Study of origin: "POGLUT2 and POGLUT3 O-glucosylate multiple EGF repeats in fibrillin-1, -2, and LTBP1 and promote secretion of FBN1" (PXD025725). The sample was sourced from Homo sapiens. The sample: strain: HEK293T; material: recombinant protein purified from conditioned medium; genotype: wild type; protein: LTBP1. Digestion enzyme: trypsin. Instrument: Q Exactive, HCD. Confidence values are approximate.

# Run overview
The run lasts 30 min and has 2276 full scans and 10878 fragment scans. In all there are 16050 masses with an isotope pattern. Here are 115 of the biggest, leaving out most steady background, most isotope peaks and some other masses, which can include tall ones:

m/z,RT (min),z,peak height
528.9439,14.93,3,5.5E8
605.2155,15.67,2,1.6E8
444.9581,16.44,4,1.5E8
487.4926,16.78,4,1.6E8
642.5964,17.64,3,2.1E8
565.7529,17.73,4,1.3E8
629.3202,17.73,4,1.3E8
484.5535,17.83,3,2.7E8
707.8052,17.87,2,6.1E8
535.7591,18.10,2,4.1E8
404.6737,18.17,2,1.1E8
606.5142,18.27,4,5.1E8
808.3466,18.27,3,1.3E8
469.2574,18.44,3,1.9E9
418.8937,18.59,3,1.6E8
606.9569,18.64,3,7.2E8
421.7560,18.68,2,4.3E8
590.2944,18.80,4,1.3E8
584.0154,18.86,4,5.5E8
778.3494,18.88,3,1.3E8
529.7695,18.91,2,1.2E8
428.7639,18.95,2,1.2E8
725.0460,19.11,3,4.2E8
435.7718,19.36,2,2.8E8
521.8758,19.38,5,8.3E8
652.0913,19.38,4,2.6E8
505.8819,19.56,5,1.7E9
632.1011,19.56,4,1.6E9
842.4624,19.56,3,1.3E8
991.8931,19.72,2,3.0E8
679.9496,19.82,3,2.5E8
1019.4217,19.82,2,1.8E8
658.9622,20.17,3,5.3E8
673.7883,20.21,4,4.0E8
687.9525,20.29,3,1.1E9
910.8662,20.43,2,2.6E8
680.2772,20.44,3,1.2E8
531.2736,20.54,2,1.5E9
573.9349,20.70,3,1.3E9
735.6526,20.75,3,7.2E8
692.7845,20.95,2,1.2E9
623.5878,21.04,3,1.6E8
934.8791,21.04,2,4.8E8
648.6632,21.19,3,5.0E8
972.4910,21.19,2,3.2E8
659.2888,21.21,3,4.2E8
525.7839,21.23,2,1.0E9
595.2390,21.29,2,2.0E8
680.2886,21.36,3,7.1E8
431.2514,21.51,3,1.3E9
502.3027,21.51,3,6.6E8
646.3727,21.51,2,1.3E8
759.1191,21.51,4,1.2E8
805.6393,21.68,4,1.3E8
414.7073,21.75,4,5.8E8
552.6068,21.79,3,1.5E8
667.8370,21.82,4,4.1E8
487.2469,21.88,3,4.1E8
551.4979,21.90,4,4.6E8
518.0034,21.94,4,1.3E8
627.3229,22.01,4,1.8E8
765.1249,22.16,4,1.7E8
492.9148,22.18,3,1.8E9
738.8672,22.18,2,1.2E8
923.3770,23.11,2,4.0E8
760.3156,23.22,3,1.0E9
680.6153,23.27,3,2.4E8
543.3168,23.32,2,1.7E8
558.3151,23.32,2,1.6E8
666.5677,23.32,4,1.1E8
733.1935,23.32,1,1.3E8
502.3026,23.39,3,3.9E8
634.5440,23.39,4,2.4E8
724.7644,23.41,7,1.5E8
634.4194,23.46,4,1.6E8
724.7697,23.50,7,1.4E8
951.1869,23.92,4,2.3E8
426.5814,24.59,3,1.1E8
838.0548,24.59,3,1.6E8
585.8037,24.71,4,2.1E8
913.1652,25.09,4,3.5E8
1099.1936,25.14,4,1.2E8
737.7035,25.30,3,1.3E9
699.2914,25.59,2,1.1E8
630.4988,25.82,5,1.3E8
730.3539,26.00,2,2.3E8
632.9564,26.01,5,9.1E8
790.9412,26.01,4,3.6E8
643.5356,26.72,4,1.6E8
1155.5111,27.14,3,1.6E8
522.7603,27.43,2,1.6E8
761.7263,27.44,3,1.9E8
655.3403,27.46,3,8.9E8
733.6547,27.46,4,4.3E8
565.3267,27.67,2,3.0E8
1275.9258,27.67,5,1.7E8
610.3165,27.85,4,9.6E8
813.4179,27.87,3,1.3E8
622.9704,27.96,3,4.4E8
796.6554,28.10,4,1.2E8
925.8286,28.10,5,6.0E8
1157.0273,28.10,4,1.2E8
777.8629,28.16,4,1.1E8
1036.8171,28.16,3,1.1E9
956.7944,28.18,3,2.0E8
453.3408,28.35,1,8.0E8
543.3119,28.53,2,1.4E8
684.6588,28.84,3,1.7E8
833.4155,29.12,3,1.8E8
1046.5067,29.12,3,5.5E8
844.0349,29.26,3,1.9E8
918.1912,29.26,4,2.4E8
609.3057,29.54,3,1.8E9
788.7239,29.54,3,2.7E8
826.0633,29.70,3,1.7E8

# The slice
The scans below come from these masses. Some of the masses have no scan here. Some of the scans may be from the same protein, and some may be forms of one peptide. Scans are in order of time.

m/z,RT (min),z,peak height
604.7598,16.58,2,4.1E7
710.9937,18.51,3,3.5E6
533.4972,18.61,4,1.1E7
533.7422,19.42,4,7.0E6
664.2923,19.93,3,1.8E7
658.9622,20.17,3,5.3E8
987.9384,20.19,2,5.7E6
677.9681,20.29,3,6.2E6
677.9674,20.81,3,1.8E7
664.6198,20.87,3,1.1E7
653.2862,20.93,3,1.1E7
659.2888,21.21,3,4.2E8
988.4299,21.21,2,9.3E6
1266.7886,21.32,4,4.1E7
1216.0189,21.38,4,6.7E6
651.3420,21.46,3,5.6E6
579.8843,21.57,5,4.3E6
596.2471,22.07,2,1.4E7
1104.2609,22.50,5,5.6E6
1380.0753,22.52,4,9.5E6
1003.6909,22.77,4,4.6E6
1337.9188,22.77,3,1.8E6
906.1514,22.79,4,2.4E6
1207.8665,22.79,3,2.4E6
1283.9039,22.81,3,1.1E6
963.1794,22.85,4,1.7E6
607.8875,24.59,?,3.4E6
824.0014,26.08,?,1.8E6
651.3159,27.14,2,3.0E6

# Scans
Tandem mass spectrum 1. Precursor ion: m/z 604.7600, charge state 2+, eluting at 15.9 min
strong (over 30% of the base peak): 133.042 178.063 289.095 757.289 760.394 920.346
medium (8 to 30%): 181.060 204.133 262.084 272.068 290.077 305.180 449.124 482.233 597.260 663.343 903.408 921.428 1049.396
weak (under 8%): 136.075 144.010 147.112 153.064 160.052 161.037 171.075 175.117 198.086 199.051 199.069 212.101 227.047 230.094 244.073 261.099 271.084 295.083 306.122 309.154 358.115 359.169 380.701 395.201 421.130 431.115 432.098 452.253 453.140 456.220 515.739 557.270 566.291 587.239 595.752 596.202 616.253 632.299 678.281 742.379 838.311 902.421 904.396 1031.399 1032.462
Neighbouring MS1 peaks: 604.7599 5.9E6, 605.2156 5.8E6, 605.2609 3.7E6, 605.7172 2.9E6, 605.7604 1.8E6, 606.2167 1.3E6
What each peak is:
m/z 133.042: a(1)
m/z 147.112: y(1)
m/z 204.133: y(2)
m/z 212.101: int. PN
m/z 261.099: a(2)
m/z 271.084: b(2)-H2O
m/z 272.068: b(2)-NH3
m/z 289.095: b(2)
m/z 305.180: y(3)
m/z 309.154: int. PPN
m/z 359.169: int. PNF
m/z 380.701: y(7)++
m/z 421.130: a(3)
m/z 431.115: b(3)-H2O
m/z 432.098: b(3)-NH3
m/z 449.124: b(3)
m/z 452.253: y(4)
m/z 456.220: int. PPNF
m/z 515.739: y(9)-H2O++
m/z 557.270: int. PPNFT
m/z 566.291: y(5)
m/z 595.752: parent-H2O++
m/z 663.343: y(6)
m/z 742.379: y(7)-H2O
m/z 760.394: y(7)
m/z 902.421: y(8)-H2O
Suggested sequence: C(cam)QC(cam)PPNFTGK
Conf.: 0.99
From: Latent-transforming growth factor beta-binding protein 1 (LTBP1, Q14766)
Looks chimeric with: C(cam)EYC(cam)DSGYR, 2+, precursor 605.22. Ions: y(1) 175.117, b(2) 290.077, y(3) 395.201, b(3) 453.140, y(4) 482.233, y(5) 597.260, y(6) 757.289, y(7) 920.346, y(8) 1049.396

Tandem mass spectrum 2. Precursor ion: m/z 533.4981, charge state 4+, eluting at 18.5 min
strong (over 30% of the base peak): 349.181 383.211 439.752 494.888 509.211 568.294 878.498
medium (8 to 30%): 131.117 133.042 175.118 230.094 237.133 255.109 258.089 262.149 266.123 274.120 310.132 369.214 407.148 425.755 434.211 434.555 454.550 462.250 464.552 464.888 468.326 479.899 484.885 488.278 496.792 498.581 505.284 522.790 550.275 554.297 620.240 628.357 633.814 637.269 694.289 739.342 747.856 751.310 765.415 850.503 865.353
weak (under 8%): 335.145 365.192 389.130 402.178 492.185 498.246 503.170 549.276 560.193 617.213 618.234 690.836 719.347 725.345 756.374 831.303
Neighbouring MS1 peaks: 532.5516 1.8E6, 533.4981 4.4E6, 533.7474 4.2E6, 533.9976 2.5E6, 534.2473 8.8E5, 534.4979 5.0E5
What each peak is:
m/z 133.042: C(cam) immonium
m/z 175.118: y(1)
m/z 230.094: int. PC(cam)-CO
m/z 255.109: y(4)++
m/z 258.089: int. PC(cam)
m/z 262.149: y(2)
m/z 274.120: int. IC(cam)
m/z 310.132: y(5)-H2O++
m/z 349.181: y(3)
m/z 383.211: b(6)++
m/z 389.130: int. PC(cam)M
m/z 439.752: b(7)++
m/z 468.326: b(4)
m/z 479.899: b(12)+++
m/z 488.278: b(8)++
m/z 492.185: y(4)-NH3
m/z 503.170: int. PC(cam)MN
m/z 509.211: y(4)
m/z 560.193: int. PC(cam)MNG
m/z 568.294: b(9)++
m/z 617.213: int. PC(cam)MNGG
m/z 618.234: y(11)-H2O++
m/z 620.240: y(5)-NH3
m/z 628.357: b(5)
m/z 633.814: b(10)++
m/z 637.269: y(5)
m/z 690.836: b(11)++
m/z 694.289: y(6)
m/z 719.347: b(12)++
m/z 739.342: b(13)-NH3++
m/z 747.856: b(13)++
m/z 751.310: y(7)
m/z 765.415: b(6)
m/z 850.503: a(7)
m/z 865.353: y(8)
m/z 878.498: b(7)
Suggested sequence: RVVIC(cam)HLPC(cam)MNGGQC(cam)SSR
Conf.: 0.99
From: Latent-transforming growth factor beta-binding protein 1 (LTBP1, Q14766)

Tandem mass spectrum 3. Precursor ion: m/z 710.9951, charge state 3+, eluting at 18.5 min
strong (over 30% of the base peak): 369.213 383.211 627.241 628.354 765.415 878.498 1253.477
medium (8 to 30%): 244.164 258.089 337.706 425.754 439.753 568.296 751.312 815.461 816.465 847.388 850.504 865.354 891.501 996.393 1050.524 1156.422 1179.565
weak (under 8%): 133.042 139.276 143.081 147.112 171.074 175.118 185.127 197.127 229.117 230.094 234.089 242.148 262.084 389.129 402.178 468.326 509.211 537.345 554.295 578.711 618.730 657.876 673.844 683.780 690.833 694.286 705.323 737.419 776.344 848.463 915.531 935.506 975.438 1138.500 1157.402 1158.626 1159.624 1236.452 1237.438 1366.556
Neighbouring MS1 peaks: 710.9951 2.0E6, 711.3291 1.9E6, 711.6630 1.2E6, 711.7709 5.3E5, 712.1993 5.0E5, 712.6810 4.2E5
The same neutral mass as scan 2, at another charge and at about the same time. The peaks in common include scan 2's b(7)++, b(9)++, b(11)++, y(1), y(4), y(6), y(7) and y(8).
What each peak is:
m/z 133.042: C(cam) immonium
m/z 175.118: y(1)
m/z 230.094: int. PC(cam)-CO
m/z 258.089: int. PC(cam)
m/z 383.211: b(6)++
m/z 389.129: int. PC(cam)M
m/z 439.753: b(7)++
m/z 468.326: b(4)
m/z 509.211: y(4)
m/z 568.296: b(9)++
m/z 578.711: y(10)++
m/z 618.730: y(11)-NH3++
m/z 627.241: y(11)++
m/z 628.354: b(5)
m/z 683.780: y(12)++
m/z 690.833: b(11)++
m/z 694.286: y(6)
m/z 705.323: parent-NH3+++
m/z 737.419: a(6)
m/z 751.312: y(7)
m/z 765.415: b(6)
m/z 850.504: a(7)
m/z 865.354: y(8)
m/z 878.498: b(7)
m/z 996.393: y(9)
m/z 1156.422: y(10)
m/z 1236.452: y(11)-NH3
m/z 1253.477: y(11)
m/z 1366.556: y(12)
Suggested sequence: RVVIC(cam)HLPC(cam)MNGGQC(cam)SSR
Conf.: 0.99
From: Latent-transforming growth factor beta-binding protein 1 (LTBP1, Q14766)

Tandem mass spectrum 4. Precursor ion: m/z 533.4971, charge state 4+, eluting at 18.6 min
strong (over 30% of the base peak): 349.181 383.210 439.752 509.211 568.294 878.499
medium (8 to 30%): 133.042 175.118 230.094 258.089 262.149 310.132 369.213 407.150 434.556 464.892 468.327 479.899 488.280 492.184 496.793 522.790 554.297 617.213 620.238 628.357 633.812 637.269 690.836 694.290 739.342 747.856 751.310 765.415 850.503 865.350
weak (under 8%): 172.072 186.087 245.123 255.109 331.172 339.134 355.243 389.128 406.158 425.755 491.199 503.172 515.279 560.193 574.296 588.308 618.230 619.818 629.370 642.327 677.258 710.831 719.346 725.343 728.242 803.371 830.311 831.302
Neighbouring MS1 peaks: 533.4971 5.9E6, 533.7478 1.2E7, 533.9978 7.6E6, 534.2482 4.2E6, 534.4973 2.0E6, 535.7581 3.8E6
Same precursor as scan 2 and at about the same time. Shared peaks include that scan's y(2), y(3), y(4), y(4)++, y(5), y(6), y(7) and y(8).
What each peak is:
m/z 133.042: C(cam) immonium
m/z 172.072: int. NG
m/z 175.118: y(1)
m/z 186.087: int. GQ
m/z 230.094: int. PC(cam)-CO
m/z 245.123: y(2)-NH3
m/z 255.109: y(4)++
m/z 258.089: int. PC(cam)
m/z 262.149: y(2)
m/z 310.132: y(5)-H2O++
m/z 331.172: y(3)-H2O
m/z 339.134: y(6)-NH3++
m/z 349.181: y(3)
m/z 355.243: b(3)
m/z 383.210: b(6)++
m/z 389.128: int. PC(cam)M
m/z 439.752: b(7)++
m/z 468.327: b(4)
m/z 479.899: b(12)+++
m/z 488.280: b(8)++
m/z 491.199: y(4)-H2O
m/z 492.184: y(4)-NH3
m/z 503.172: int. PC(cam)MN
m/z 509.211: y(4)
m/z 560.193: int. PC(cam)MNG
m/z 568.294: b(9)++
m/z 617.213: int. PC(cam)MNGG
m/z 618.230: y(11)-H2O++
m/z 620.238: y(5)-NH3
m/z 628.357: b(5)
m/z 633.812: b(10)++
m/z 637.269: y(5)
m/z 677.258: y(6)-NH3
m/z 690.836: b(11)++
m/z 694.290: y(6)
m/z 710.831: b(12)-NH3++
m/z 719.346: b(12)++
m/z 739.342: b(13)-NH3++
m/z 747.856: b(13)++
m/z 751.310: y(7)
m/z 765.415: b(6)
m/z 803.371: b(14)-NH3++
m/z 850.503: a(7)
m/z 865.350: y(8)
m/z 878.499: b(7)
Suggested sequence: RVVIC(cam)HLPC(cam)MNGGQC(cam)SSR
Conf.: 0.99
From: Latent-transforming growth factor beta-binding protein 1 (LTBP1, Q14766)

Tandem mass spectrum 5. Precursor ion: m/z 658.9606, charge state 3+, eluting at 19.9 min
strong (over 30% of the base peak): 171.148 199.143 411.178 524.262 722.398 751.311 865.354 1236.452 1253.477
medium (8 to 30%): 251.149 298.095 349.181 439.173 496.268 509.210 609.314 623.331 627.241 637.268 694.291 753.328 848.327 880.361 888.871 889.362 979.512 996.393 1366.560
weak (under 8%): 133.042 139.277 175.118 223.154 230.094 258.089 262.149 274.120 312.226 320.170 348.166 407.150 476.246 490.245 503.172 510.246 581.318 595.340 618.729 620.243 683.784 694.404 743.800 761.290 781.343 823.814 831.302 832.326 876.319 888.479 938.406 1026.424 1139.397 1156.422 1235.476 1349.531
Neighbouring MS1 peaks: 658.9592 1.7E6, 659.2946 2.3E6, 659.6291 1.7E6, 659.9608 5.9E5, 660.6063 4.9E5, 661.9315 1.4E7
Compared with scan 4, the neutral mass is about 156.10 Da lighter. The peaks in common include that scan's y(1), y(2), y(3), y(4), y(5), y(6), y(7) and y(8). Shifted by that mass, divided by the ion's charge: that scan's b(3) to 199.143 (b(2) here), b(4) to 312.226 (b(3) here), b(6) to 609.314 (b(5) here), b(7) to 722.398 (b(6) here), b(9)++ to 490.245 (b(8)++ here).
What each peak is:
m/z 133.042: C(cam) immonium
m/z 171.148: a(2)
m/z 175.118: y(1)
m/z 199.143: b(2)
m/z 223.154: int. HL-CO
m/z 230.094: int. PC(cam)-CO
m/z 251.149: int. HL
m/z 258.089: int. PC(cam)
m/z 262.149: y(2)
m/z 274.120: int. IC(cam)
m/z 298.095: int. C(cam)H
m/z 312.226: b(3)
m/z 349.181: y(3)
m/z 411.178: int. IC(cam)H
m/z 490.245: b(8)++
m/z 503.172: int. PC(cam)MN
m/z 509.210: y(4)
m/z 510.246: int. VIC(cam)H
m/z 524.262: int. IC(cam)HL
m/z 581.318: a(5)
m/z 609.314: b(5)
m/z 618.729: y(11)-NH3++
m/z 620.243: y(5)-NH3
m/z 627.241: y(11)++
m/z 637.268: y(5)
m/z 683.784: y(12)++
m/z 694.291: y(6)
m/z 694.404: a(6)
m/z 722.398: b(6)
m/z 743.800: y(13)-NH3++
m/z 751.311: y(7)
m/z 823.814: y(14)-NH3++
m/z 832.326: y(14)++
m/z 848.327: y(8)-NH3
m/z 865.354: y(8)
m/z 880.361: y(15)-NH3++
m/z 888.871: y(15)++
m/z 938.406: y(16)++
m/z 996.393: y(9)
m/z 1139.397: y(10)-NH3
m/z 1156.422: y(10)
m/z 1235.476: y(11)-H2O
m/z 1236.452: y(11)-NH3
m/z 1253.477: y(11)
m/z 1349.531: y(12)-NH3
m/z 1366.560: y(12)
Suggested sequence: VVIC(cam)HLPC(cam)MNGGQC(cam)SSR
Conf.: 0.99
From: Latent-transforming growth factor beta-binding protein 1 (LTBP1, Q14766)

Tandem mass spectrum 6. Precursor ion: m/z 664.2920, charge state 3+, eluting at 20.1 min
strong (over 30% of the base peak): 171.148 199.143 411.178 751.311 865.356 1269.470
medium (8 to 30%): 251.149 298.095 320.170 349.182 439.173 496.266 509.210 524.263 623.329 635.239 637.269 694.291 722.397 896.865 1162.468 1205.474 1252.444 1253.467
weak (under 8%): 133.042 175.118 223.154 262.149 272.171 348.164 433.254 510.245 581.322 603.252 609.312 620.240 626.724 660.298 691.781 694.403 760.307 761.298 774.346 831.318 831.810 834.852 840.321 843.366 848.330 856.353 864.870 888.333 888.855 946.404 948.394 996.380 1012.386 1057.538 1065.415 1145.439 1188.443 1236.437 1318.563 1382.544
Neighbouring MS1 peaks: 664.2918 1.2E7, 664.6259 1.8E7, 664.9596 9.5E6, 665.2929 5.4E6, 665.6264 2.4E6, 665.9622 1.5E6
Compared with scan 5, this peptide measures about 15.99 Da heavier. The peaks in common include scan 5's y(1), y(2), y(3), y(4), y(5), y(6), y(7) and y(8). Shifted by that mass, divided by the ion's charge: that scan's y(9) to 1012.386, y(11) to 1269.470, y(11)++ to 635.239, y(12) to 1382.544, y(12)++ to 691.781.
What each peak is:
m/z 133.042: C(cam) immonium
m/z 171.148: a(2)
m/z 175.118: y(1)
m/z 199.143: b(2)
m/z 223.154: int. HL-CO
m/z 251.149: int. HL
m/z 262.149: y(2)
m/z 298.095: int. C(cam)H
m/z 349.182: y(3)
m/z 411.178: int. IC(cam)H
m/z 509.210: y(4)
m/z 510.245: int. VIC(cam)H
m/z 524.263: int. IC(cam)HL
m/z 581.322: a(5)
m/z 609.312: b(5)
m/z 620.240: y(5)-NH3
m/z 626.724: y(11)-NH3++
m/z 635.239: y(11)++
m/z 637.269: y(5)
m/z 691.781: y(12)++
m/z 694.291: y(6)
m/z 694.403: a(6)
m/z 722.397: b(6)
m/z 751.311: y(7)
m/z 760.307: y(13)++
m/z 831.318: y(14)-H2O++
m/z 831.810: y(14)-NH3++
m/z 840.321: y(14)++
m/z 848.330: y(8)-NH3
m/z 856.353: b(15)-H2O++
m/z 864.870: y(15)-CH4SO++
m/z 865.356: y(8)
m/z 896.865: y(15)++
m/z 946.404: y(16)++
m/z 948.394: y(9)-CH4SO
m/z 1012.386: y(9)
m/z 1205.474: y(11)-CH4SO
m/z 1252.444: y(11)-NH3
m/z 1269.470: y(11)
m/z 1318.563: y(12)-CH4SO
m/z 1382.544: y(12)
Suggested sequence: VVIC(cam)HLPC(cam)M(ox)NGGQC(cam)SSR
Conf.: 0.99
From: Latent-transforming growth factor beta-binding protein 1 (LTBP1, Q14766)

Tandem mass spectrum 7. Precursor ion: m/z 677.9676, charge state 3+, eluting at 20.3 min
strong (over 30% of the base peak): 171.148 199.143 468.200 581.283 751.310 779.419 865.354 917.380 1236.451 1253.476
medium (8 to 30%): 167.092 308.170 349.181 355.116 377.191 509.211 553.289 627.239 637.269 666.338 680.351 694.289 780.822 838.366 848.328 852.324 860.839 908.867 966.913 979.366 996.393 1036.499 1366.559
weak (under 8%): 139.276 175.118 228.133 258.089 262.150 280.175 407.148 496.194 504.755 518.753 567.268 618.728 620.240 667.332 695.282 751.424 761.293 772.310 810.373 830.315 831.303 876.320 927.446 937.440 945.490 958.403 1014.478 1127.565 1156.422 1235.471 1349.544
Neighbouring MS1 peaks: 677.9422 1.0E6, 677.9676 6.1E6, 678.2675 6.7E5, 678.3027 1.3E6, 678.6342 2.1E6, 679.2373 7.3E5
Compared with scan 5, this peptide measures about 57.02 Da heavier. Shared peaks include scan 5's y(6), y(7), y(8), y(9), y(10), y(11), y(11)++ and y(12). Moved by the same mass, divided by the ion's charge: that scan's b(5) to 666.338, b(6) to 779.419, b(8)++ to 518.753, y(14)++ to 860.839, y(15)++ to 917.380.
What each peak is:
m/z 171.148: a(2)
m/z 175.118: y(1)
m/z 199.143: b(2)
m/z 258.089: int. PC(cam)
m/z 262.150: y(2)
m/z 280.175: int. H(cam)L-CO
m/z 308.170: int. H(cam)L
m/z 349.181: y(3)
m/z 355.116: int. C(cam)H(cam)
m/z 468.200: int. IC(cam)H(cam)
m/z 509.211: y(4)
m/z 518.753: b(8)++
m/z 567.268: int. VIC(cam)H(cam)
m/z 581.283: int. IC(cam)H(cam)L
m/z 618.728: y(11)-NH3++
m/z 620.240: y(5)-NH3
m/z 627.239: y(11)++
m/z 637.269: y(5)
m/z 666.338: b(5)
m/z 694.289: y(6)
m/z 751.310: y(7)
m/z 751.424: a(6)
m/z 772.310: y(13)-NH3++
m/z 779.419: b(6)
m/z 780.822: y(13)++
m/z 848.328: y(8)-NH3
m/z 852.324: y(14)-NH3++
m/z 860.839: y(14)++
m/z 865.354: y(8)
m/z 908.867: y(15)-NH3++
m/z 917.380: y(15)++
m/z 958.403: y(16)-NH3++
m/z 966.913: y(16)++
m/z 979.366: y(9)-NH3
m/z 996.393: y(9)
m/z 1036.499: b(8)
m/z 1156.422: y(10)
m/z 1235.471: y(11)-H2O
m/z 1236.451: y(11)-NH3
m/z 1253.476: y(11)
m/z 1349.544: y(12)-NH3
m/z 1366.559: y(12)
Suggested sequence: VVIC(cam)H(cam)LPC(cam)MNGGQC(cam)SSR
Conf.: 0.90
From: Latent-transforming growth factor beta-binding protein 1 (LTBP1, Q14766)

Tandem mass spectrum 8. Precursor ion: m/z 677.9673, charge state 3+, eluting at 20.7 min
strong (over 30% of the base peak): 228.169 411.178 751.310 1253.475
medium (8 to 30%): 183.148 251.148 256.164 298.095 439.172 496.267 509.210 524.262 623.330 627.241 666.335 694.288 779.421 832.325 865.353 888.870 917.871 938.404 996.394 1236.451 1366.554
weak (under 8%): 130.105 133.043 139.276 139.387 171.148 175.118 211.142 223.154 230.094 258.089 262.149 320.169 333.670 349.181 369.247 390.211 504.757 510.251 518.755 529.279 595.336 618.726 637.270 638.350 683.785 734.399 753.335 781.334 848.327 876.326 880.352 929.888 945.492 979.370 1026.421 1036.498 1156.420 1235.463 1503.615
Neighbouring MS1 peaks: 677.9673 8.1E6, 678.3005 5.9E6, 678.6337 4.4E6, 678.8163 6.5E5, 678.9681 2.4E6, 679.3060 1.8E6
The same precursor as scan 7 and at about the same time. A modification may sit on another residue here, which would move the fragments between the two sites. Recurring here: scan 7's y(6), y(7), y(8), y(9), y(10), y(11), y(11)++ and y(12).
What each peak is:
m/z 133.043: C(cam) immonium
m/z 175.118: y(1)
m/z 183.148: int. LP-CO
m/z 211.142: int. LP
m/z 223.154: int. HL-CO
m/z 228.169: a(2)
m/z 230.094: int. PC(cam)-CO
m/z 251.148: int. HL
m/z 256.164: b(2)
m/z 258.089: int. PC(cam)
m/z 262.149: y(2)
m/z 298.095: int. C(cam)H
m/z 333.670: b(5)++
m/z 349.181: y(3)
m/z 369.247: b(3)
m/z 390.211: b(6)++
m/z 411.178: int. IC(cam)H
m/z 509.210: y(4)
m/z 518.755: b(8)++
m/z 524.262: int. IC(cam)HL
m/z 529.279: b(4)
m/z 618.726: y(11)-NH3++
m/z 627.241: y(11)++
m/z 637.270: y(5)
m/z 666.335: b(5)
m/z 683.785: y(12)++
m/z 694.288: y(6)
m/z 751.310: y(7)
m/z 753.335: b(13)-H2O++
m/z 779.421: b(6)
m/z 832.325: y(14)++
m/z 848.327: y(8)-NH3
m/z 865.353: y(8)
m/z 880.352: y(15)-NH3++
m/z 888.870: y(15)++
m/z 929.888: y(16)-NH3++
m/z 938.404: y(16)++
m/z 979.370: y(9)-NH3
m/z 996.394: y(9)
m/z 1036.498: b(8)
m/z 1156.420: y(10)
m/z 1235.463: y(11)-H2O
m/z 1236.451: y(11)-NH3
m/z 1253.475: y(11)
m/z 1366.554: y(12)
m/z 1503.615: y(13)
Suggested sequence: (cam)-VVIC(cam)HLPC(cam)MNGGQC(cam)SSR
Conf.: 0.85
From: Latent-transforming growth factor beta-binding protein 1 (LTBP1, Q14766)

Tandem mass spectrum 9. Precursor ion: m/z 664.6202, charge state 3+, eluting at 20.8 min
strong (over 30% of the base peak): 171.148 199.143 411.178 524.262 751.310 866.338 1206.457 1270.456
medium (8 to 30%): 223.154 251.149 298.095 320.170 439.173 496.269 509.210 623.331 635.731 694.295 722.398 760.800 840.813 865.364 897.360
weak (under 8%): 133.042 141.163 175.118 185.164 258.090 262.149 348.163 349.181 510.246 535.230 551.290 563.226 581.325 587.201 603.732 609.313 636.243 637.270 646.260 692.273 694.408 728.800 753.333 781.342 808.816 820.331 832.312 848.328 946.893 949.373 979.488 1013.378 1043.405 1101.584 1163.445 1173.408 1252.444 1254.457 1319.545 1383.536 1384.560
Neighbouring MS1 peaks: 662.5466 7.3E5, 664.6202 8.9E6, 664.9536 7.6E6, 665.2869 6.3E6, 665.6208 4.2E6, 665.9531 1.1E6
Against scan 6, the neutral mass is about 0.98 Da heavier. The peaks in common include that scan's b(6), y(1), y(2), y(3), y(4), y(5), y(6) and y(7). Shifted by that mass, divided by the ion's charge: scan 6's y(8) to 866.338, y(9) to 1013.378, y(11) to 1270.456, y(11)++ to 635.731, y(12) to 1383.536.
What each peak is:
m/z 133.042: C(cam) immonium
m/z 171.148: a(2)
m/z 175.118: y(1)
m/z 199.143: b(2)
m/z 223.154: int. HL-CO
m/z 251.149: int. HL
m/z 258.090: int. PC(cam)
m/z 262.149: y(2)
m/z 298.095: int. C(cam)H
m/z 349.181: y(3)
m/z 411.178: int. IC(cam)H
m/z 509.210: y(4)
m/z 510.246: int. VIC(cam)H
m/z 524.262: int. IC(cam)HL
m/z 587.201: y(10)++
m/z 603.732: y(11)-CH4SO++
m/z 609.313: b(5)
m/z 635.731: y(11)++
m/z 637.270: y(5)
m/z 692.273: y(12)++
m/z 694.295: y(6)
m/z 694.408: a(6)
m/z 722.398: b(6)
m/z 728.800: y(13)-CH4SO++
m/z 751.310: y(7)
m/z 760.800: y(13)++
m/z 808.816: y(14)-CH4SO++
m/z 840.813: y(14)++
m/z 848.328: y(8)-H2O
m/z 865.364: y(15)-CH4SO++
m/z 866.338: y(8)
m/z 897.360: y(15)++
m/z 946.893: y(16)++
m/z 949.373: y(9)-CH4SO
m/z 979.488: b(8)
m/z 1013.378: y(9)
m/z 1173.408: y(10)
m/z 1206.457: y(11)-CH4SO
m/z 1252.444: y(11)-H2O
m/z 1270.456: y(11)
m/z 1319.545: y(12)-CH4SO
m/z 1383.536: y(12)
Suggested sequence: VVIC(cam)HLPC(cam)M(ox)N(deam)GGQC(cam)SSR
Conf.: 0.99
From: Latent-transforming growth factor beta-binding protein 1 (LTBP1, Q14766)

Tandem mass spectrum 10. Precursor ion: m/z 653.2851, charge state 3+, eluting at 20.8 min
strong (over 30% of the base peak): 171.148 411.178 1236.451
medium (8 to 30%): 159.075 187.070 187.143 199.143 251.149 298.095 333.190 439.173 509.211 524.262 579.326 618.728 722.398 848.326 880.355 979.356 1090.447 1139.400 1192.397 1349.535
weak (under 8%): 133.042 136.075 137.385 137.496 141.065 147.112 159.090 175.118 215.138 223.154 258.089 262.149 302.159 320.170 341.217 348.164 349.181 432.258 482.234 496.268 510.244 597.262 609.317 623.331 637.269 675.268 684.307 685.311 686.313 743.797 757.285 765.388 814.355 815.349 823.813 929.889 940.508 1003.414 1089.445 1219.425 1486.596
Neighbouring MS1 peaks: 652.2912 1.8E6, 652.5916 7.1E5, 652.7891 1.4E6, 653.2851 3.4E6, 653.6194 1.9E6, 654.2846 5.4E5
Relative to scan 5, this peptide measures about 17.03 Da lighter. Recurring here: scan 5's b(2), b(5), b(6), y(1), y(2), y(3), y(4) and y(5). Shifted by that mass, divided by the ion's charge: scan 5's y(8) to 848.326, y(10) to 1139.400, y(11) to 1236.451, y(11)++ to 618.728, y(12) to 1349.535.
What each peak is:
m/z 133.042: C(cam) immonium
m/z 171.148: a(2)
m/z 175.118: y(1)
m/z 199.143: b(2)
m/z 223.154: int. HL-CO
m/z 251.149: int. HL
m/z 258.089: int. PC(cam)
m/z 262.149: y(2)
m/z 298.095: int. C(cam)H
m/z 349.181: y(3)
m/z 411.178: int. IC(cam)H
m/z 509.211: y(4)
m/z 510.244: int. VIC(cam)H
m/z 524.262: int. IC(cam)HL
m/z 609.317: b(5)
m/z 618.728: y(11)++
m/z 637.269: y(5)
m/z 675.268: y(12)++
m/z 722.398: b(6)
m/z 743.797: y(13)++
m/z 823.813: y(14)++
m/z 848.326: y(8)
m/z 880.355: y(15)++
m/z 929.889: y(16)++
m/z 1139.400: y(10)
m/z 1219.425: y(11)-NH3
m/z 1236.451: y(11)
m/z 1349.535: y(12)
m/z 1486.596: y(13)
Suggested sequence: VVIC(cam)HLPC(cam)MN(-nh3)GGQC(cam)SSR
Conf.: 0.70
From: Latent-transforming growth factor beta-binding protein 1 (LTBP1, Q14766), if the peptide is right

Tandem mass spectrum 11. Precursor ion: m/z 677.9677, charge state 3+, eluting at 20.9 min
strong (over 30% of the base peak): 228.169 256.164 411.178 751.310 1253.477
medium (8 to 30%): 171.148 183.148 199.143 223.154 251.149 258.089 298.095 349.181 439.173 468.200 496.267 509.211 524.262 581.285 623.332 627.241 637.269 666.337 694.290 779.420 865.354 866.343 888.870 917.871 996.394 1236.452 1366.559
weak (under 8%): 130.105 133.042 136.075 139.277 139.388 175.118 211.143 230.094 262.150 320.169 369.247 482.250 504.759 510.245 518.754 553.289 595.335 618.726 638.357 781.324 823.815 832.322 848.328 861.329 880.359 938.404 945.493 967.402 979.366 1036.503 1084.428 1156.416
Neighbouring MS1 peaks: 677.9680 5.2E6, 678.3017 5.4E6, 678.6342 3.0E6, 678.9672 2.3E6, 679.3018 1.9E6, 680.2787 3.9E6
The same precursor as scan 7. A modification may sit on another residue here, which would move the fragments between the two sites. Shared peaks include that scan's y(6), y(7), y(8), y(9), y(10), y(11), y(11)++ and y(12).
What each peak is:
m/z 133.042: C(cam) immonium
m/z 175.118: y(1)
m/z 183.148: int. LP-CO
m/z 211.143: int. LP
m/z 223.154: int. HL-CO
m/z 228.169: a(2)
m/z 230.094: int. PC(cam)-CO
m/z 251.149: int. HL
m/z 256.164: b(2)
m/z 258.089: int. PC(cam)
m/z 262.150: y(2)
m/z 298.095: int. C(cam)H
m/z 349.181: y(3)
m/z 369.247: b(3)
m/z 411.178: int. IC(cam)H
m/z 509.211: y(4)
m/z 510.245: int. VIC(cam)H
m/z 518.754: b(8)++
m/z 524.262: int. IC(cam)HL
m/z 618.726: y(11)-NH3++
m/z 627.241: y(11)++
m/z 637.269: y(5)
m/z 666.337: b(5)
m/z 694.290: y(6)
m/z 751.310: y(7)
m/z 779.420: b(6)
m/z 823.815: y(14)-NH3++
m/z 832.322: y(14)++
m/z 848.328: y(8)-NH3
m/z 865.354: y(8)
m/z 880.359: y(15)-NH3++
m/z 888.870: y(15)++
m/z 938.404: y(16)++
m/z 979.366: y(9)-NH3
m/z 996.394: y(9)
m/z 1036.503: b(8)
m/z 1156.416: y(10)
m/z 1236.452: y(11)-NH3
m/z 1253.477: y(11)
m/z 1366.559: y(12)
Suggested sequence: (cam)-VVIC(cam)HLPC(cam)MNGGQC(cam)SSR
Conf.: 0.85
From: Latent-transforming growth factor beta-binding protein 1 (LTBP1, Q14766)

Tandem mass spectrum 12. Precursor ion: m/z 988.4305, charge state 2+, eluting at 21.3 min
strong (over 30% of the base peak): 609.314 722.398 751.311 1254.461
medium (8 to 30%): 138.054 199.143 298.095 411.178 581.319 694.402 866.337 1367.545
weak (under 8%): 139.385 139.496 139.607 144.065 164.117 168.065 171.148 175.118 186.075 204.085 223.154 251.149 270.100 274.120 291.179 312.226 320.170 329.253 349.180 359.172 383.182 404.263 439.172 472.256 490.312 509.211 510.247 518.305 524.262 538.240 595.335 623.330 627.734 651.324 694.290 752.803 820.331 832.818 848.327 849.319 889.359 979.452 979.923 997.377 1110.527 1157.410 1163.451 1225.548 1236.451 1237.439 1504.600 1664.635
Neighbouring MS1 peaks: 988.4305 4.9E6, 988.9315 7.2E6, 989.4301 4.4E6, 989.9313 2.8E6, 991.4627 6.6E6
Compared with scan 5, the neutral mass is about 0.99 Da heavier. The peaks in common include that scan's b(3), b(5), b(6), y(1), y(3), y(4), y(6) and y(7). Shifted by that mass, divided by the ion's charge: scan 5's y(8) to 866.337, y(9) to 997.377, y(10) to 1157.410, y(11) to 1254.461, y(11)++ to 627.734.
What each peak is:
m/z 171.148: a(2)
m/z 175.118: y(1)
m/z 199.143: b(2)
m/z 223.154: int. HL-CO
m/z 251.149: int. HL
m/z 270.100: int. C(cam)H-CO
m/z 274.120: int. IC(cam)
m/z 298.095: int. C(cam)H
m/z 312.226: b(3)
m/z 349.180: y(3)
m/z 411.178: int. IC(cam)H
m/z 472.256: b(4)
m/z 509.211: y(4)
m/z 510.247: int. VIC(cam)H
m/z 524.262: int. IC(cam)HL
m/z 581.319: a(5)
m/z 609.314: b(5)
m/z 627.734: y(11)++
m/z 694.290: y(6)
m/z 694.402: a(6)
m/z 722.398: b(6)
m/z 751.311: y(7)
m/z 752.803: y(13)++
m/z 832.818: y(14)++
m/z 848.327: y(8)-H2O
m/z 849.319: y(8)-NH3
m/z 866.337: y(8)
m/z 889.359: y(15)++
m/z 979.923: parent-NH3++
m/z 997.377: y(9)
m/z 1110.527: b(9)
m/z 1157.410: y(10)
m/z 1225.548: b(10)
m/z 1236.451: y(11)-H2O
m/z 1237.439: y(11)-NH3
m/z 1254.461: y(11)
m/z 1367.545: y(12)
m/z 1504.600: y(13)
m/z 1664.635: y(14)
Suggested sequence: VVIC(cam)HLPC(cam)MN(deam)GGQC(cam)SSR
Conf.: 0.99
From: Latent-transforming growth factor beta-binding protein 1 (LTBP1, Q14766)

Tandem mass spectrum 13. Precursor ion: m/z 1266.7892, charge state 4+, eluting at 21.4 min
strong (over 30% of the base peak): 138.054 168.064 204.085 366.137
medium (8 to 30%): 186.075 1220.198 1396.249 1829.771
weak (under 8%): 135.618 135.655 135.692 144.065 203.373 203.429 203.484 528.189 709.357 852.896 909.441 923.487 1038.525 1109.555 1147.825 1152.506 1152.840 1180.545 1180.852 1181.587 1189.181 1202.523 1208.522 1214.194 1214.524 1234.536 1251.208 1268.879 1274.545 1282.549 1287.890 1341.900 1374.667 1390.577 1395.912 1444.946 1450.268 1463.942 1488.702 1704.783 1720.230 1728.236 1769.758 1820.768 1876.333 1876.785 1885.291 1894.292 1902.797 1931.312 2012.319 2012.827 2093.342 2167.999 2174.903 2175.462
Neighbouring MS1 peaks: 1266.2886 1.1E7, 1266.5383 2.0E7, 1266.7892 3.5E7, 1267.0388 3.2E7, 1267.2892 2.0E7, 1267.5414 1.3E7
What each peak is:
m/z 138.054: HexNAc fragment
m/z 144.065: HexNAc fragment
m/z 168.064: HexNAc-2H2O
m/z 186.075: HexNAc-H2O
m/z 204.085: HexNAc
m/z 366.137: HexHexNAc
m/z 528.189: Hex2HexNAc
m/z 709.357: y(6)
m/z 852.896: y(16)++
m/z 909.441: y(17)++
m/z 923.487: y(8)
m/z 1038.525: y(9)
m/z 1109.555: y(10)
m/z 1152.506: Y0+++
m/z 1152.840: Y0+++ M+1
m/z 1220.198: Y1+++
m/z 1268.879: Y1+Fuc+++
m/z 1287.890: Y2+++
m/z 1374.667: y(13)
m/z 1488.702: y(14)
m/z 1704.783: y(16)
m/z 1820.768: b(17)-H2O
Suggested sequence: GSC(cam)QNSC(cam)EKGNTTTLISENGHAADTLTATNFR, glycosylated (about 1607 Da of glycan, composition uncertain), taking the precursor as the M+2 isotope peak
Conf.: 0.90
From: Latent-transforming growth factor beta-binding protein 1 (LTBP1, Q14766)

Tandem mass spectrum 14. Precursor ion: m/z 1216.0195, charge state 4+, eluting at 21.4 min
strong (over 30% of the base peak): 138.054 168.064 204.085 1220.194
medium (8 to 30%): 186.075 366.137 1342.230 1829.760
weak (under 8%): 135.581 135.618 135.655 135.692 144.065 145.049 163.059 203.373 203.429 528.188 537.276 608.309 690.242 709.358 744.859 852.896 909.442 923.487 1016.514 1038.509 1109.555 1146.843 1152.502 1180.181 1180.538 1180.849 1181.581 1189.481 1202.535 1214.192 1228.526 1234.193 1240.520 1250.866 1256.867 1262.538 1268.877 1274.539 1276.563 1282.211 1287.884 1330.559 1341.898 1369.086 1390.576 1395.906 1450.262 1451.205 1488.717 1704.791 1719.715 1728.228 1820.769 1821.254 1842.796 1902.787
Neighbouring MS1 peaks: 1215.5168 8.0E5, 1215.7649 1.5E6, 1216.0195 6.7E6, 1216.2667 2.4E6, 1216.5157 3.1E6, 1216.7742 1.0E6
What each peak is:
m/z 138.054: HexNAc fragment
m/z 144.065: HexNAc fragment
m/z 168.064: HexNAc-2H2O
m/z 186.075: HexNAc-H2O
m/z 204.085: HexNAc
m/z 366.137: HexHexNAc
m/z 528.188: Hex2HexNAc
m/z 537.276: y(4)
m/z 608.309: y(5)
m/z 709.358: y(6)
m/z 744.859: y(14)++
m/z 852.896: y(16)++
m/z 909.442: y(17)++
m/z 923.487: y(8)
m/z 1016.514: y(19)++
m/z 1038.509: y(9)
m/z 1109.555: y(10)
m/z 1152.502: Y0+++
m/z 1220.194: Y1+++
m/z 1287.884: Y2+++
m/z 1488.717: y(14)
m/z 1704.791: y(16)
m/z 1820.769: b(17)-H2O
Suggested sequence: GSC(cam)QNSC(cam)EKGNTTTLISENGHAADTLTATNFR plus an N-glycan near 1403 Da; its composition is open, taking the precursor as the M+2 isotope peak
Conf.: 0.90
From: Latent-transforming growth factor beta-binding protein 1 (LTBP1, Q14766)

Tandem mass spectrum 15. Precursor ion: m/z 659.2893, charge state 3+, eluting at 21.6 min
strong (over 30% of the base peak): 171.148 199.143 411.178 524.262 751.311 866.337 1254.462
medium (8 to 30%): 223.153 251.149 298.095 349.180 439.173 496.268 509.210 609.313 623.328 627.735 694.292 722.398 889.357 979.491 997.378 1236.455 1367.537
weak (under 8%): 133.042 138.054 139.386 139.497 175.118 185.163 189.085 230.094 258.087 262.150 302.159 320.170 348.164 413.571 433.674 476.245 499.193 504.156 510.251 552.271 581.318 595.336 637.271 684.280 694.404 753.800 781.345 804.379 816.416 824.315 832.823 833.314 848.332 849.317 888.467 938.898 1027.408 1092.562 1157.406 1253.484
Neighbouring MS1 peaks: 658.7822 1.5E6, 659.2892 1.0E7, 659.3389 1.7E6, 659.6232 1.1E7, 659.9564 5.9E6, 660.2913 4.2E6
The same neutral mass as scan 12, in a different charge state and at about the same time. Shared peaks include that scan's y(8), y(9), y(10), y(11), y(11)++, y(12), y(14)++ and y(15)++.
What each peak is:
m/z 133.042: C(cam) immonium
m/z 171.148: a(2)
m/z 175.118: y(1)
m/z 199.143: b(2)
m/z 223.153: int. HL-CO
m/z 251.149: int. HL
m/z 262.150: y(2)
m/z 298.095: int. C(cam)H
m/z 349.180: y(3)
m/z 411.178: int. IC(cam)H
m/z 433.674: y(8)++
m/z 499.193: y(9)++
m/z 504.156: int. PC(cam)MN(deam)
m/z 509.210: y(4)
m/z 524.262: int. IC(cam)HL
m/z 581.318: a(5)
m/z 609.313: b(5)
m/z 627.735: y(11)++
m/z 637.271: y(5)
m/z 684.280: y(12)++
m/z 694.292: y(6)
m/z 694.404: a(6)
m/z 722.398: b(6)
m/z 751.311: y(7)
m/z 824.315: y(14)-NH3++
m/z 832.823: y(14)++
m/z 848.332: y(8)-H2O
m/z 849.317: y(8)-NH3
m/z 866.337: y(8)
m/z 889.357: y(15)++
m/z 938.898: y(16)++
m/z 979.491: b(8)
m/z 997.378: y(9)
m/z 1157.406: y(10)
m/z 1236.455: y(11)-H2O
m/z 1254.462: y(11)
m/z 1367.537: y(12)
Suggested sequence: VVIC(cam)HLPC(cam)MN(deam)GGQC(cam)SSR
Conf.: 0.99
From: Latent-transforming growth factor beta-binding protein 1 (LTBP1, Q14766)

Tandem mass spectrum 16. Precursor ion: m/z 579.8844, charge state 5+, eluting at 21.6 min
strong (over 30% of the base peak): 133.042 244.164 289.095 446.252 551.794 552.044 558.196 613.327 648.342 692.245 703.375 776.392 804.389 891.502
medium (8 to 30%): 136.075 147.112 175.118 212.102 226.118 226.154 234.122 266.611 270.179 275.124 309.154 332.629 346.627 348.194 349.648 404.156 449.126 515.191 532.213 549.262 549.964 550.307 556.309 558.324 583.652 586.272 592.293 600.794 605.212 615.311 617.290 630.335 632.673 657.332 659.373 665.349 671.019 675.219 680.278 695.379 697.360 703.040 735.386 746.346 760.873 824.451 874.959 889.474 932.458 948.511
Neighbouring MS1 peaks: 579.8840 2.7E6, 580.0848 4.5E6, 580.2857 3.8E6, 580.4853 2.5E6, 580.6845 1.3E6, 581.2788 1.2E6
What each peak is:
m/z 133.042: C(cam) immonium
m/z 147.112: y(1)
m/z 212.102: int. PN
m/z 226.118: b(2)-H2O
m/z 226.154: y(2)-H2O
m/z 244.164: y(2)
m/z 266.611: b(4)++
m/z 289.095: int. C(cam)Q
m/z 309.154: int. PPN
m/z 346.627: b(5)++
m/z 348.194: y(7)++
m/z 404.156: b(3)
m/z 446.252: y(9)++
m/z 449.126: int. C(cam)QC(cam)
m/z 515.191: b(4)-NH3
m/z 532.213: b(4)
m/z 549.964: y(15)+++
m/z 558.324: y(6)
m/z 583.652: y(16)+++
m/z 632.673: y(17)+++
m/z 675.219: b(5)-NH3
m/z 692.245: b(5)
m/z 695.379: y(7)
m/z 703.040: y(19)+++
m/z 703.375: y(13)++
m/z 735.386: y(20)+++
m/z 824.451: y(15)++
m/z 874.959: y(16)++
m/z 891.502: y(9)
m/z 948.511: y(17)++
Suggested sequence: DKC(cam)QC(cam)PPNFTGK(cam)LC(cam)QIPVHGASVPK
Conf.: 0.70
From: Latent-transforming growth factor beta-binding protein 1 (LTBP1, Q14766), if the peptide is right

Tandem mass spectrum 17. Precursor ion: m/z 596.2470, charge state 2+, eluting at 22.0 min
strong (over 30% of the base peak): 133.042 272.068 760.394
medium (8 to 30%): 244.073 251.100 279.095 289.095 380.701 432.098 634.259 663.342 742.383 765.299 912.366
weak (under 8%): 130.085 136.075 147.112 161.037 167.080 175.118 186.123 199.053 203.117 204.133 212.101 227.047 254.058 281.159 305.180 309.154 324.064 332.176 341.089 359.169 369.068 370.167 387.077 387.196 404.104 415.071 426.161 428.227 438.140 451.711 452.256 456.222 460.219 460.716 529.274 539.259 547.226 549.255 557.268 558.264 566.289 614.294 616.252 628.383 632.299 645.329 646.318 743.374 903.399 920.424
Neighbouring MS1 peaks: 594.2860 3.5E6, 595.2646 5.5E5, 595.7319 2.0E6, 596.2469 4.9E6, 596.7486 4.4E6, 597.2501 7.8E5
Against scan 1, this peptide measures about 17.03 Da lighter. Shared peaks include that scan's y(1), y(2), y(3), y(5), y(6), y(7) and y(7)++. Moved by the same mass: that scan's b(2) to 272.068, b(3) to 432.098.
What each peak is:
m/z 130.085: y(1)-NH3
m/z 133.042: a(1)
m/z 147.112: y(1)
m/z 186.123: y(2)-H2O
m/z 204.133: y(2)
m/z 212.101: int. PN
m/z 244.073: a(2)
m/z 254.058: b(2)-H2O
m/z 272.068: b(2)
m/z 305.180: y(3)
m/z 309.154: int. PPN
m/z 332.176: y(6)++
m/z 359.169: int. PNF
m/z 380.701: y(7)++
m/z 404.104: a(3)
m/z 415.071: b(3)-NH3
m/z 432.098: b(3)
m/z 451.711: y(8)-H2O++
m/z 456.222: int. PPNF
m/z 460.219: int. PNFT
m/z 460.716: y(8)++
m/z 557.268: int. PPNFT
m/z 566.289: y(5)
m/z 614.294: int. PPNFTG
m/z 645.329: y(6)-H2O
m/z 646.318: y(6)-NH3
m/z 663.342: y(6)
m/z 742.383: y(7)-H2O
m/z 743.374: y(7)-NH3
m/z 760.394: y(7)
m/z 903.399: y(8)-NH3
m/z 920.424: y(8)
Suggested sequence: C(cam)Q(-nh3)C(cam)PPNFTGK
Conf.: 0.90
From: Latent-transforming growth factor beta-binding protein 1 (LTBP1, Q14766)

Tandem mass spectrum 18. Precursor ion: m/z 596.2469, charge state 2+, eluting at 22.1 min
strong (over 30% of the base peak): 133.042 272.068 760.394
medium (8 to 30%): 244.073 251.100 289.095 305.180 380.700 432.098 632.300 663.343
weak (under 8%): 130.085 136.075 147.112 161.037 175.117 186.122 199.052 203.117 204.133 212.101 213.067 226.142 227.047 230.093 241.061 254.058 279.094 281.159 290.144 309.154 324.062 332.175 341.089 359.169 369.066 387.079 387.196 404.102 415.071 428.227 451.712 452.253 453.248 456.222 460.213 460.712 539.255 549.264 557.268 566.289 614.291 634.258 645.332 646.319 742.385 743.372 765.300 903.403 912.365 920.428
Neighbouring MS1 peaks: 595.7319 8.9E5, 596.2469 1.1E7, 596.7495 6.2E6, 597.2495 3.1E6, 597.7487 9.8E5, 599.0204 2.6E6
Same precursor as scan 17 and at about the same time. Recurring here: that scan's y(3), y(5), y(6), y(6)++, y(7), y(7)++, y(8) and y(8)++.
What each peak is:
m/z 130.085: y(1)-NH3
m/z 133.042: a(1)
m/z 147.112: y(1)
m/z 186.122: y(2)-H2O
m/z 204.133: y(2)
m/z 212.101: int. PN
m/z 244.073: a(2)
m/z 254.058: b(2)-H2O
m/z 272.068: b(2)
m/z 305.180: y(3)
m/z 309.154: int. PPN
m/z 332.175: y(6)++
m/z 359.169: int. PNF
m/z 380.700: y(7)++
m/z 404.102: a(3)
m/z 415.071: b(3)-NH3
m/z 432.098: b(3)
m/z 451.712: y(8)-H2O++
m/z 452.253: y(4)
m/z 456.222: int. PPNF
m/z 460.213: int. PNFT
m/z 460.712: y(8)++
m/z 549.264: y(5)-NH3
m/z 557.268: int. PPNFT
m/z 566.289: y(5)
m/z 614.291: int. PPNFTG
m/z 645.332: y(6)-H2O
m/z 646.319: y(6)-NH3
m/z 663.343: y(6)
m/z 742.385: y(7)-H2O
m/z 743.372: y(7)-NH3
m/z 760.394: y(7)
m/z 903.403: y(8)-NH3
m/z 920.428: y(8)
Suggested sequence: C(cam)Q(-nh3)C(cam)PPNFTGK
Conf.: 0.90
From: Latent-transforming growth factor beta-binding protein 1 (LTBP1, Q14766)

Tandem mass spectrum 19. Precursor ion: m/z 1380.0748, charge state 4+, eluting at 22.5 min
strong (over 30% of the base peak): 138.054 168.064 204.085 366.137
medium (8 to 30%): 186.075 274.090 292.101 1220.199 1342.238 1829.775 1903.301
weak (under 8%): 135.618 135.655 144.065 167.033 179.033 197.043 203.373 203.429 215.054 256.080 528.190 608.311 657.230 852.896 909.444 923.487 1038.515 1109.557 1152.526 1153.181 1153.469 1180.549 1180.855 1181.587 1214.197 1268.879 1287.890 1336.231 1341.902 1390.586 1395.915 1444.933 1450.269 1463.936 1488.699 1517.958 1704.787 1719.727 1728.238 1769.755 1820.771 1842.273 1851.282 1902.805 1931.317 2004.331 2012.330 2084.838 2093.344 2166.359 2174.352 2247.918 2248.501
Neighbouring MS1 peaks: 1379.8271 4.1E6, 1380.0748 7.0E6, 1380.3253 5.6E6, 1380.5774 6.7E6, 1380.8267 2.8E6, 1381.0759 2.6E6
What each peak is:
m/z 138.054: HexNAc fragment
m/z 144.065: HexNAc fragment
m/z 168.064: HexNAc-2H2O
m/z 186.075: HexNAc-H2O
m/z 204.085: HexNAc
m/z 366.137: HexHexNAc
m/z 528.190: Hex2HexNAc
m/z 608.311: y(5)
m/z 852.896: y(16)++
m/z 909.444: y(17)++
m/z 923.487: y(8)
m/z 1038.515: y(9)
m/z 1109.557: y(10)
m/z 1152.526: Y0+++
m/z 1220.199: Y1+++
m/z 1268.879: Y1+Fuc+++
m/z 1287.890: Y2+++
m/z 1341.902: Y3+++
m/z 1342.238: Y3+++ M+1
m/z 1488.699: y(14)
m/z 1704.787: y(16)
m/z 1820.771: b(17)-H2O
Suggested sequence: GSC(cam)QNSC(cam)EKGNTTTLISENGHAADTLTATNFR, glycosylated (about 2061 Da of glycan, composition uncertain), taking the precursor as the M+1 isotope peak
Conf.: 0.90
From: Latent-transforming growth factor beta-binding protein 1 (LTBP1, Q14766)

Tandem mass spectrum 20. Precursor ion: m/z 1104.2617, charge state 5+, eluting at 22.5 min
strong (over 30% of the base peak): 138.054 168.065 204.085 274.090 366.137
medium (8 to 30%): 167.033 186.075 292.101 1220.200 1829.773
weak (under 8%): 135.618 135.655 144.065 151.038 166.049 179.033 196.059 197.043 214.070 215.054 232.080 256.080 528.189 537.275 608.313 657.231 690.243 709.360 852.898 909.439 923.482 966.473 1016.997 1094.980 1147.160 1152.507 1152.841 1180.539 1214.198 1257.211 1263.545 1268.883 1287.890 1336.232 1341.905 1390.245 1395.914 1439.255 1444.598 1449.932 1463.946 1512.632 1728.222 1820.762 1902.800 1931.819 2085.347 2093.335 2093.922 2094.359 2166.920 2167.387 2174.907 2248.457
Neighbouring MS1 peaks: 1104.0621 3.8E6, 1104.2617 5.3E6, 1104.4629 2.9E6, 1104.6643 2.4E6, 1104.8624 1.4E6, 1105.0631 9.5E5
What each peak is: none
Suggested sequence: none found

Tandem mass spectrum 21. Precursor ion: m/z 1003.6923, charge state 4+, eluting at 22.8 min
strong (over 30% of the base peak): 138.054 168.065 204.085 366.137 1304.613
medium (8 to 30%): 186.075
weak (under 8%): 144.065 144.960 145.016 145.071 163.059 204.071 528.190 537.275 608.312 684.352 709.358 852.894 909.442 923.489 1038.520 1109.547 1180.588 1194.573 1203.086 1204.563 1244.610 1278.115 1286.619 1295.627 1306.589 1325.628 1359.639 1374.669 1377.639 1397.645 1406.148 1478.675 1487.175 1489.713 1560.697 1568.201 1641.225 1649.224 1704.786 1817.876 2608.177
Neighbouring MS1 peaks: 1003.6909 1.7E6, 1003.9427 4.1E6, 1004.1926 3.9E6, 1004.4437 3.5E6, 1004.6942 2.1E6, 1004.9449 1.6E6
What each peak is:
m/z 138.054: HexNAc fragment
m/z 144.065: HexNAc fragment
m/z 168.065: HexNAc-2H2O
m/z 186.075: HexNAc-H2O
m/z 204.085: HexNAc
m/z 366.137: HexHexNAc
m/z 528.190: Hex2HexNAc
m/z 537.275: y(4)
m/z 608.312: y(5)
m/z 684.352: b(7)-NH3
m/z 709.358: y(6)
m/z 852.894: y(16)++
m/z 909.442: y(17)++
m/z 923.489: y(8)
m/z 1038.520: y(9)
m/z 1109.547: y(10)
m/z 1180.588: y(11)
m/z 1203.086: Y0++
m/z 1304.613: Y1++
m/z 1374.669: y(13)
m/z 1377.639: Y1+Fuc++
m/z 1406.148: Y2++
m/z 1487.175: Y3++
m/z 1568.201: Y4++
m/z 1649.224: Y5++
m/z 1704.786: y(16)
m/z 1817.876: y(17)
Suggested sequence: GN(HexNAc4Hex4Fuc1)TTTLISENGHAADTLTATNFR
Conf.: 0.90
From: Latent-transforming growth factor beta-binding protein 1 (LTBP1, Q14766)

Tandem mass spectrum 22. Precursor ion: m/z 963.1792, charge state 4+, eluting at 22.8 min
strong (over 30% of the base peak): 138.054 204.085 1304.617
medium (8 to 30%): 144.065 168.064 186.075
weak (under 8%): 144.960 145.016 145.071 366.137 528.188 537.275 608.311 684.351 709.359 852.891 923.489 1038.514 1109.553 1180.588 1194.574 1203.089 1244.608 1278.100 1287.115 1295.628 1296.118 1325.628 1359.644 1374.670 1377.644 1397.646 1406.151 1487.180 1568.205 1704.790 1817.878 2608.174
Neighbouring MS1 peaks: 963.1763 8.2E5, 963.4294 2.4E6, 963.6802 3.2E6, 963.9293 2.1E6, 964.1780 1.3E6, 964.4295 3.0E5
What each peak is:
m/z 138.054: HexNAc fragment
m/z 144.065: HexNAc fragment
m/z 168.064: HexNAc-2H2O
m/z 186.075: HexNAc-H2O
m/z 204.085: HexNAc
m/z 366.137: HexHexNAc
m/z 528.188: Hex2HexNAc
m/z 537.275: y(4)
m/z 608.311: y(5)
m/z 684.351: b(7)-NH3
m/z 709.359: y(6)
m/z 852.891: y(16)++
m/z 923.489: y(8)
m/z 1038.514: y(9)
m/z 1109.553: y(10)
m/z 1180.588: y(11)
m/z 1203.089: Y0++
m/z 1304.617: Y1++
m/z 1374.670: y(13)
m/z 1377.644: Y1+Fuc++
m/z 1406.151: Y2++
m/z 1487.180: Y3++
m/z 1568.205: Y4++
m/z 1704.790: y(16)
m/z 1817.878: y(17)
Suggested sequence: GN(HexNAc4Hex3Fuc1)TTTLISENGHAADTLTATNFR
Conf.: 0.90
From: Latent-transforming growth factor beta-binding protein 1 (LTBP1, Q14766)

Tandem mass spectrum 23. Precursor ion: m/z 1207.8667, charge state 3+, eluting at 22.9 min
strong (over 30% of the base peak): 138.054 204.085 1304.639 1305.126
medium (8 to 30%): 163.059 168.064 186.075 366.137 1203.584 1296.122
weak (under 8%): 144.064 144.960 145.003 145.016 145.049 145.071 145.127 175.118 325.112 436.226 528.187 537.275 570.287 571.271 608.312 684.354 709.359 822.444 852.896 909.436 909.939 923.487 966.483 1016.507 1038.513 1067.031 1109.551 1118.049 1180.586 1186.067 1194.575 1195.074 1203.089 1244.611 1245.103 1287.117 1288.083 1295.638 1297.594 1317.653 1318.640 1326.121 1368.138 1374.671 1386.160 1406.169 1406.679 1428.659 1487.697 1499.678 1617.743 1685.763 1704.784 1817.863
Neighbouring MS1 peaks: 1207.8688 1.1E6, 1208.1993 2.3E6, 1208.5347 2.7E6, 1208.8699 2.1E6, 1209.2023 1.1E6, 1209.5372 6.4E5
What each peak is:
m/z 138.054: HexNAc fragment
m/z 144.064: HexNAc fragment
m/z 168.064: HexNAc-2H2O
m/z 175.118: y(1)
m/z 186.075: HexNAc-H2O
m/z 204.085: HexNAc
m/z 366.137: HexHexNAc
m/z 436.226: y(3)
m/z 528.187: Hex2HexNAc
m/z 537.275: y(4)
m/z 570.287: b(6)-H2O
m/z 571.271: b(6)-NH3
m/z 608.312: y(5)
m/z 684.354: b(7)-NH3
m/z 709.359: y(6)
m/z 822.444: y(7)
m/z 852.896: y(16)++
m/z 909.436: y(17)++
m/z 909.939: y(17)++ M+1
m/z 923.487: y(8)
m/z 1016.507: y(19)++
m/z 1038.513: y(9)
m/z 1067.031: y(20)++
m/z 1109.551: y(10)
m/z 1180.586: y(11)
m/z 1203.089: Y0++
m/z 1203.584: Y0++ M+1
m/z 1304.639: Y1++
m/z 1317.653: y(12)
m/z 1374.671: y(13)
m/z 1406.169: Y2++
m/z 1617.743: y(15)
m/z 1704.784: y(16)
m/z 1817.863: y(17)
Suggested sequence: GN(HexNAc2Hex5)TTTLISENGHAADTLTATNFR
Conf.: 0.90
From: Latent-transforming growth factor beta-binding protein 1 (LTBP1, Q14766)

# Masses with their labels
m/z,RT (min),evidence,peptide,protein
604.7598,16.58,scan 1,C(cam)QC(cam)PPNFTGK,LTBP1
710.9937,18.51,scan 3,RVVIC(cam)HLPC(cam)MNGGQC(cam)SSR,LTBP1
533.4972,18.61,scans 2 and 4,RVVIC(cam)HLPC(cam)MNGGQC(cam)SSR,LTBP1
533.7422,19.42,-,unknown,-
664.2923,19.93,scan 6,VVIC(cam)HLPC(cam)M(ox)NGGQC(cam)SSR,LTBP1
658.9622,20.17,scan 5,VVIC(cam)HLPC(cam)MNGGQC(cam)SSR,LTBP1
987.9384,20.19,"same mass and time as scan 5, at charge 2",VVIC(cam)HLPC(cam)MNGGQC(cam)SSR,LTBP1
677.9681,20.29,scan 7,VVIC(cam)H(cam)LPC(cam)MNGGQC(cam)SSR,LTBP1
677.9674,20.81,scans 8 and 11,(cam)-VVIC(cam)HLPC(cam)MNGGQC(cam)SSR,LTBP1
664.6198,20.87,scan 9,VVIC(cam)HLPC(cam)M(ox)N(deam)GGQC(cam)SSR,LTBP1
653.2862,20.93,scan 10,VVIC(cam)HLPC(cam)MN(-nh3)GGQC(cam)SSR (uncertain),"LTBP1, if the peptide is right"
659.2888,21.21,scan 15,VVIC(cam)HLPC(cam)MN(deam)GGQC(cam)SSR,LTBP1
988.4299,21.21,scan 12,VVIC(cam)HLPC(cam)MN(deam)GGQC(cam)SSR,LTBP1
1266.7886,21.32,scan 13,"GSC(cam)QNSC(cam)EKGNTTTLISENGHAADTLTATNFR plus an N-glycan near 1607 Da; its composition is open, taking the precursor as the M+2 isotope peak",LTBP1
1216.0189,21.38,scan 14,"GSC(cam)QNSC(cam)EKGNTTTLISENGHAADTLTATNFR carrying about 1403 Da of N-glycan of unsettled composition, taking the precursor as the M+2 isotope peak",LTBP1
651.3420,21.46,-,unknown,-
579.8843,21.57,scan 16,DKC(cam)QC(cam)PPNFTGK(cam)LC(cam)QIPVHGASVPK (uncertain),"LTBP1, if the peptide is right"
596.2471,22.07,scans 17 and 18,C(cam)Q(-nh3)C(cam)PPNFTGK,LTBP1
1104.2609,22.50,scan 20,unknown,-
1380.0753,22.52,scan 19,"GSC(cam)QNSC(cam)EKGNTTTLISENGHAADTLTATNFR, glycosylated (about 2061 Da of glycan, composition uncertain), taking the precursor as the M+1 isotope peak",LTBP1
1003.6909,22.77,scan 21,GN(HexNAc4Hex4Fuc1)TTTLISENGHAADTLTATNFR,LTBP1
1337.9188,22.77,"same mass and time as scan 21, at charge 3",GN(HexNAc4Hex4Fuc1)TTTLISENGHAADTLTATNFR,LTBP1
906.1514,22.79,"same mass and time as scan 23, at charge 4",GN(HexNAc2Hex5)TTTLISENGHAADTLTATNFR,LTBP1
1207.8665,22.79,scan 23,GN(HexNAc2Hex5)TTTLISENGHAADTLTATNFR,LTBP1
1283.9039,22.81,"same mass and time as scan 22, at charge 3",GN(HexNAc4Hex3Fuc1)TTTLISENGHAADTLTATNFR,LTBP1
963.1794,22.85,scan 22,GN(HexNAc4Hex3Fuc1)TTTLISENGHAADTLTATNFR,LTBP1
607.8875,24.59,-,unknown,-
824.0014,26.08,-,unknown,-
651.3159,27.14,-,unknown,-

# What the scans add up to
- Scans 1, 2, 3, 4, 5, 6, 7, 8, 9, 11, 12, 13, 14, 15, 17, 18, 19, 21, 22 and 23: 5 peptides of Latent-transforming growth factor beta-binding protein 1 (LTBP1, Q14766). These scans cover residues 368-416 and 419-428 of its 1721 residues. Scans 10 and 16 may belong here too.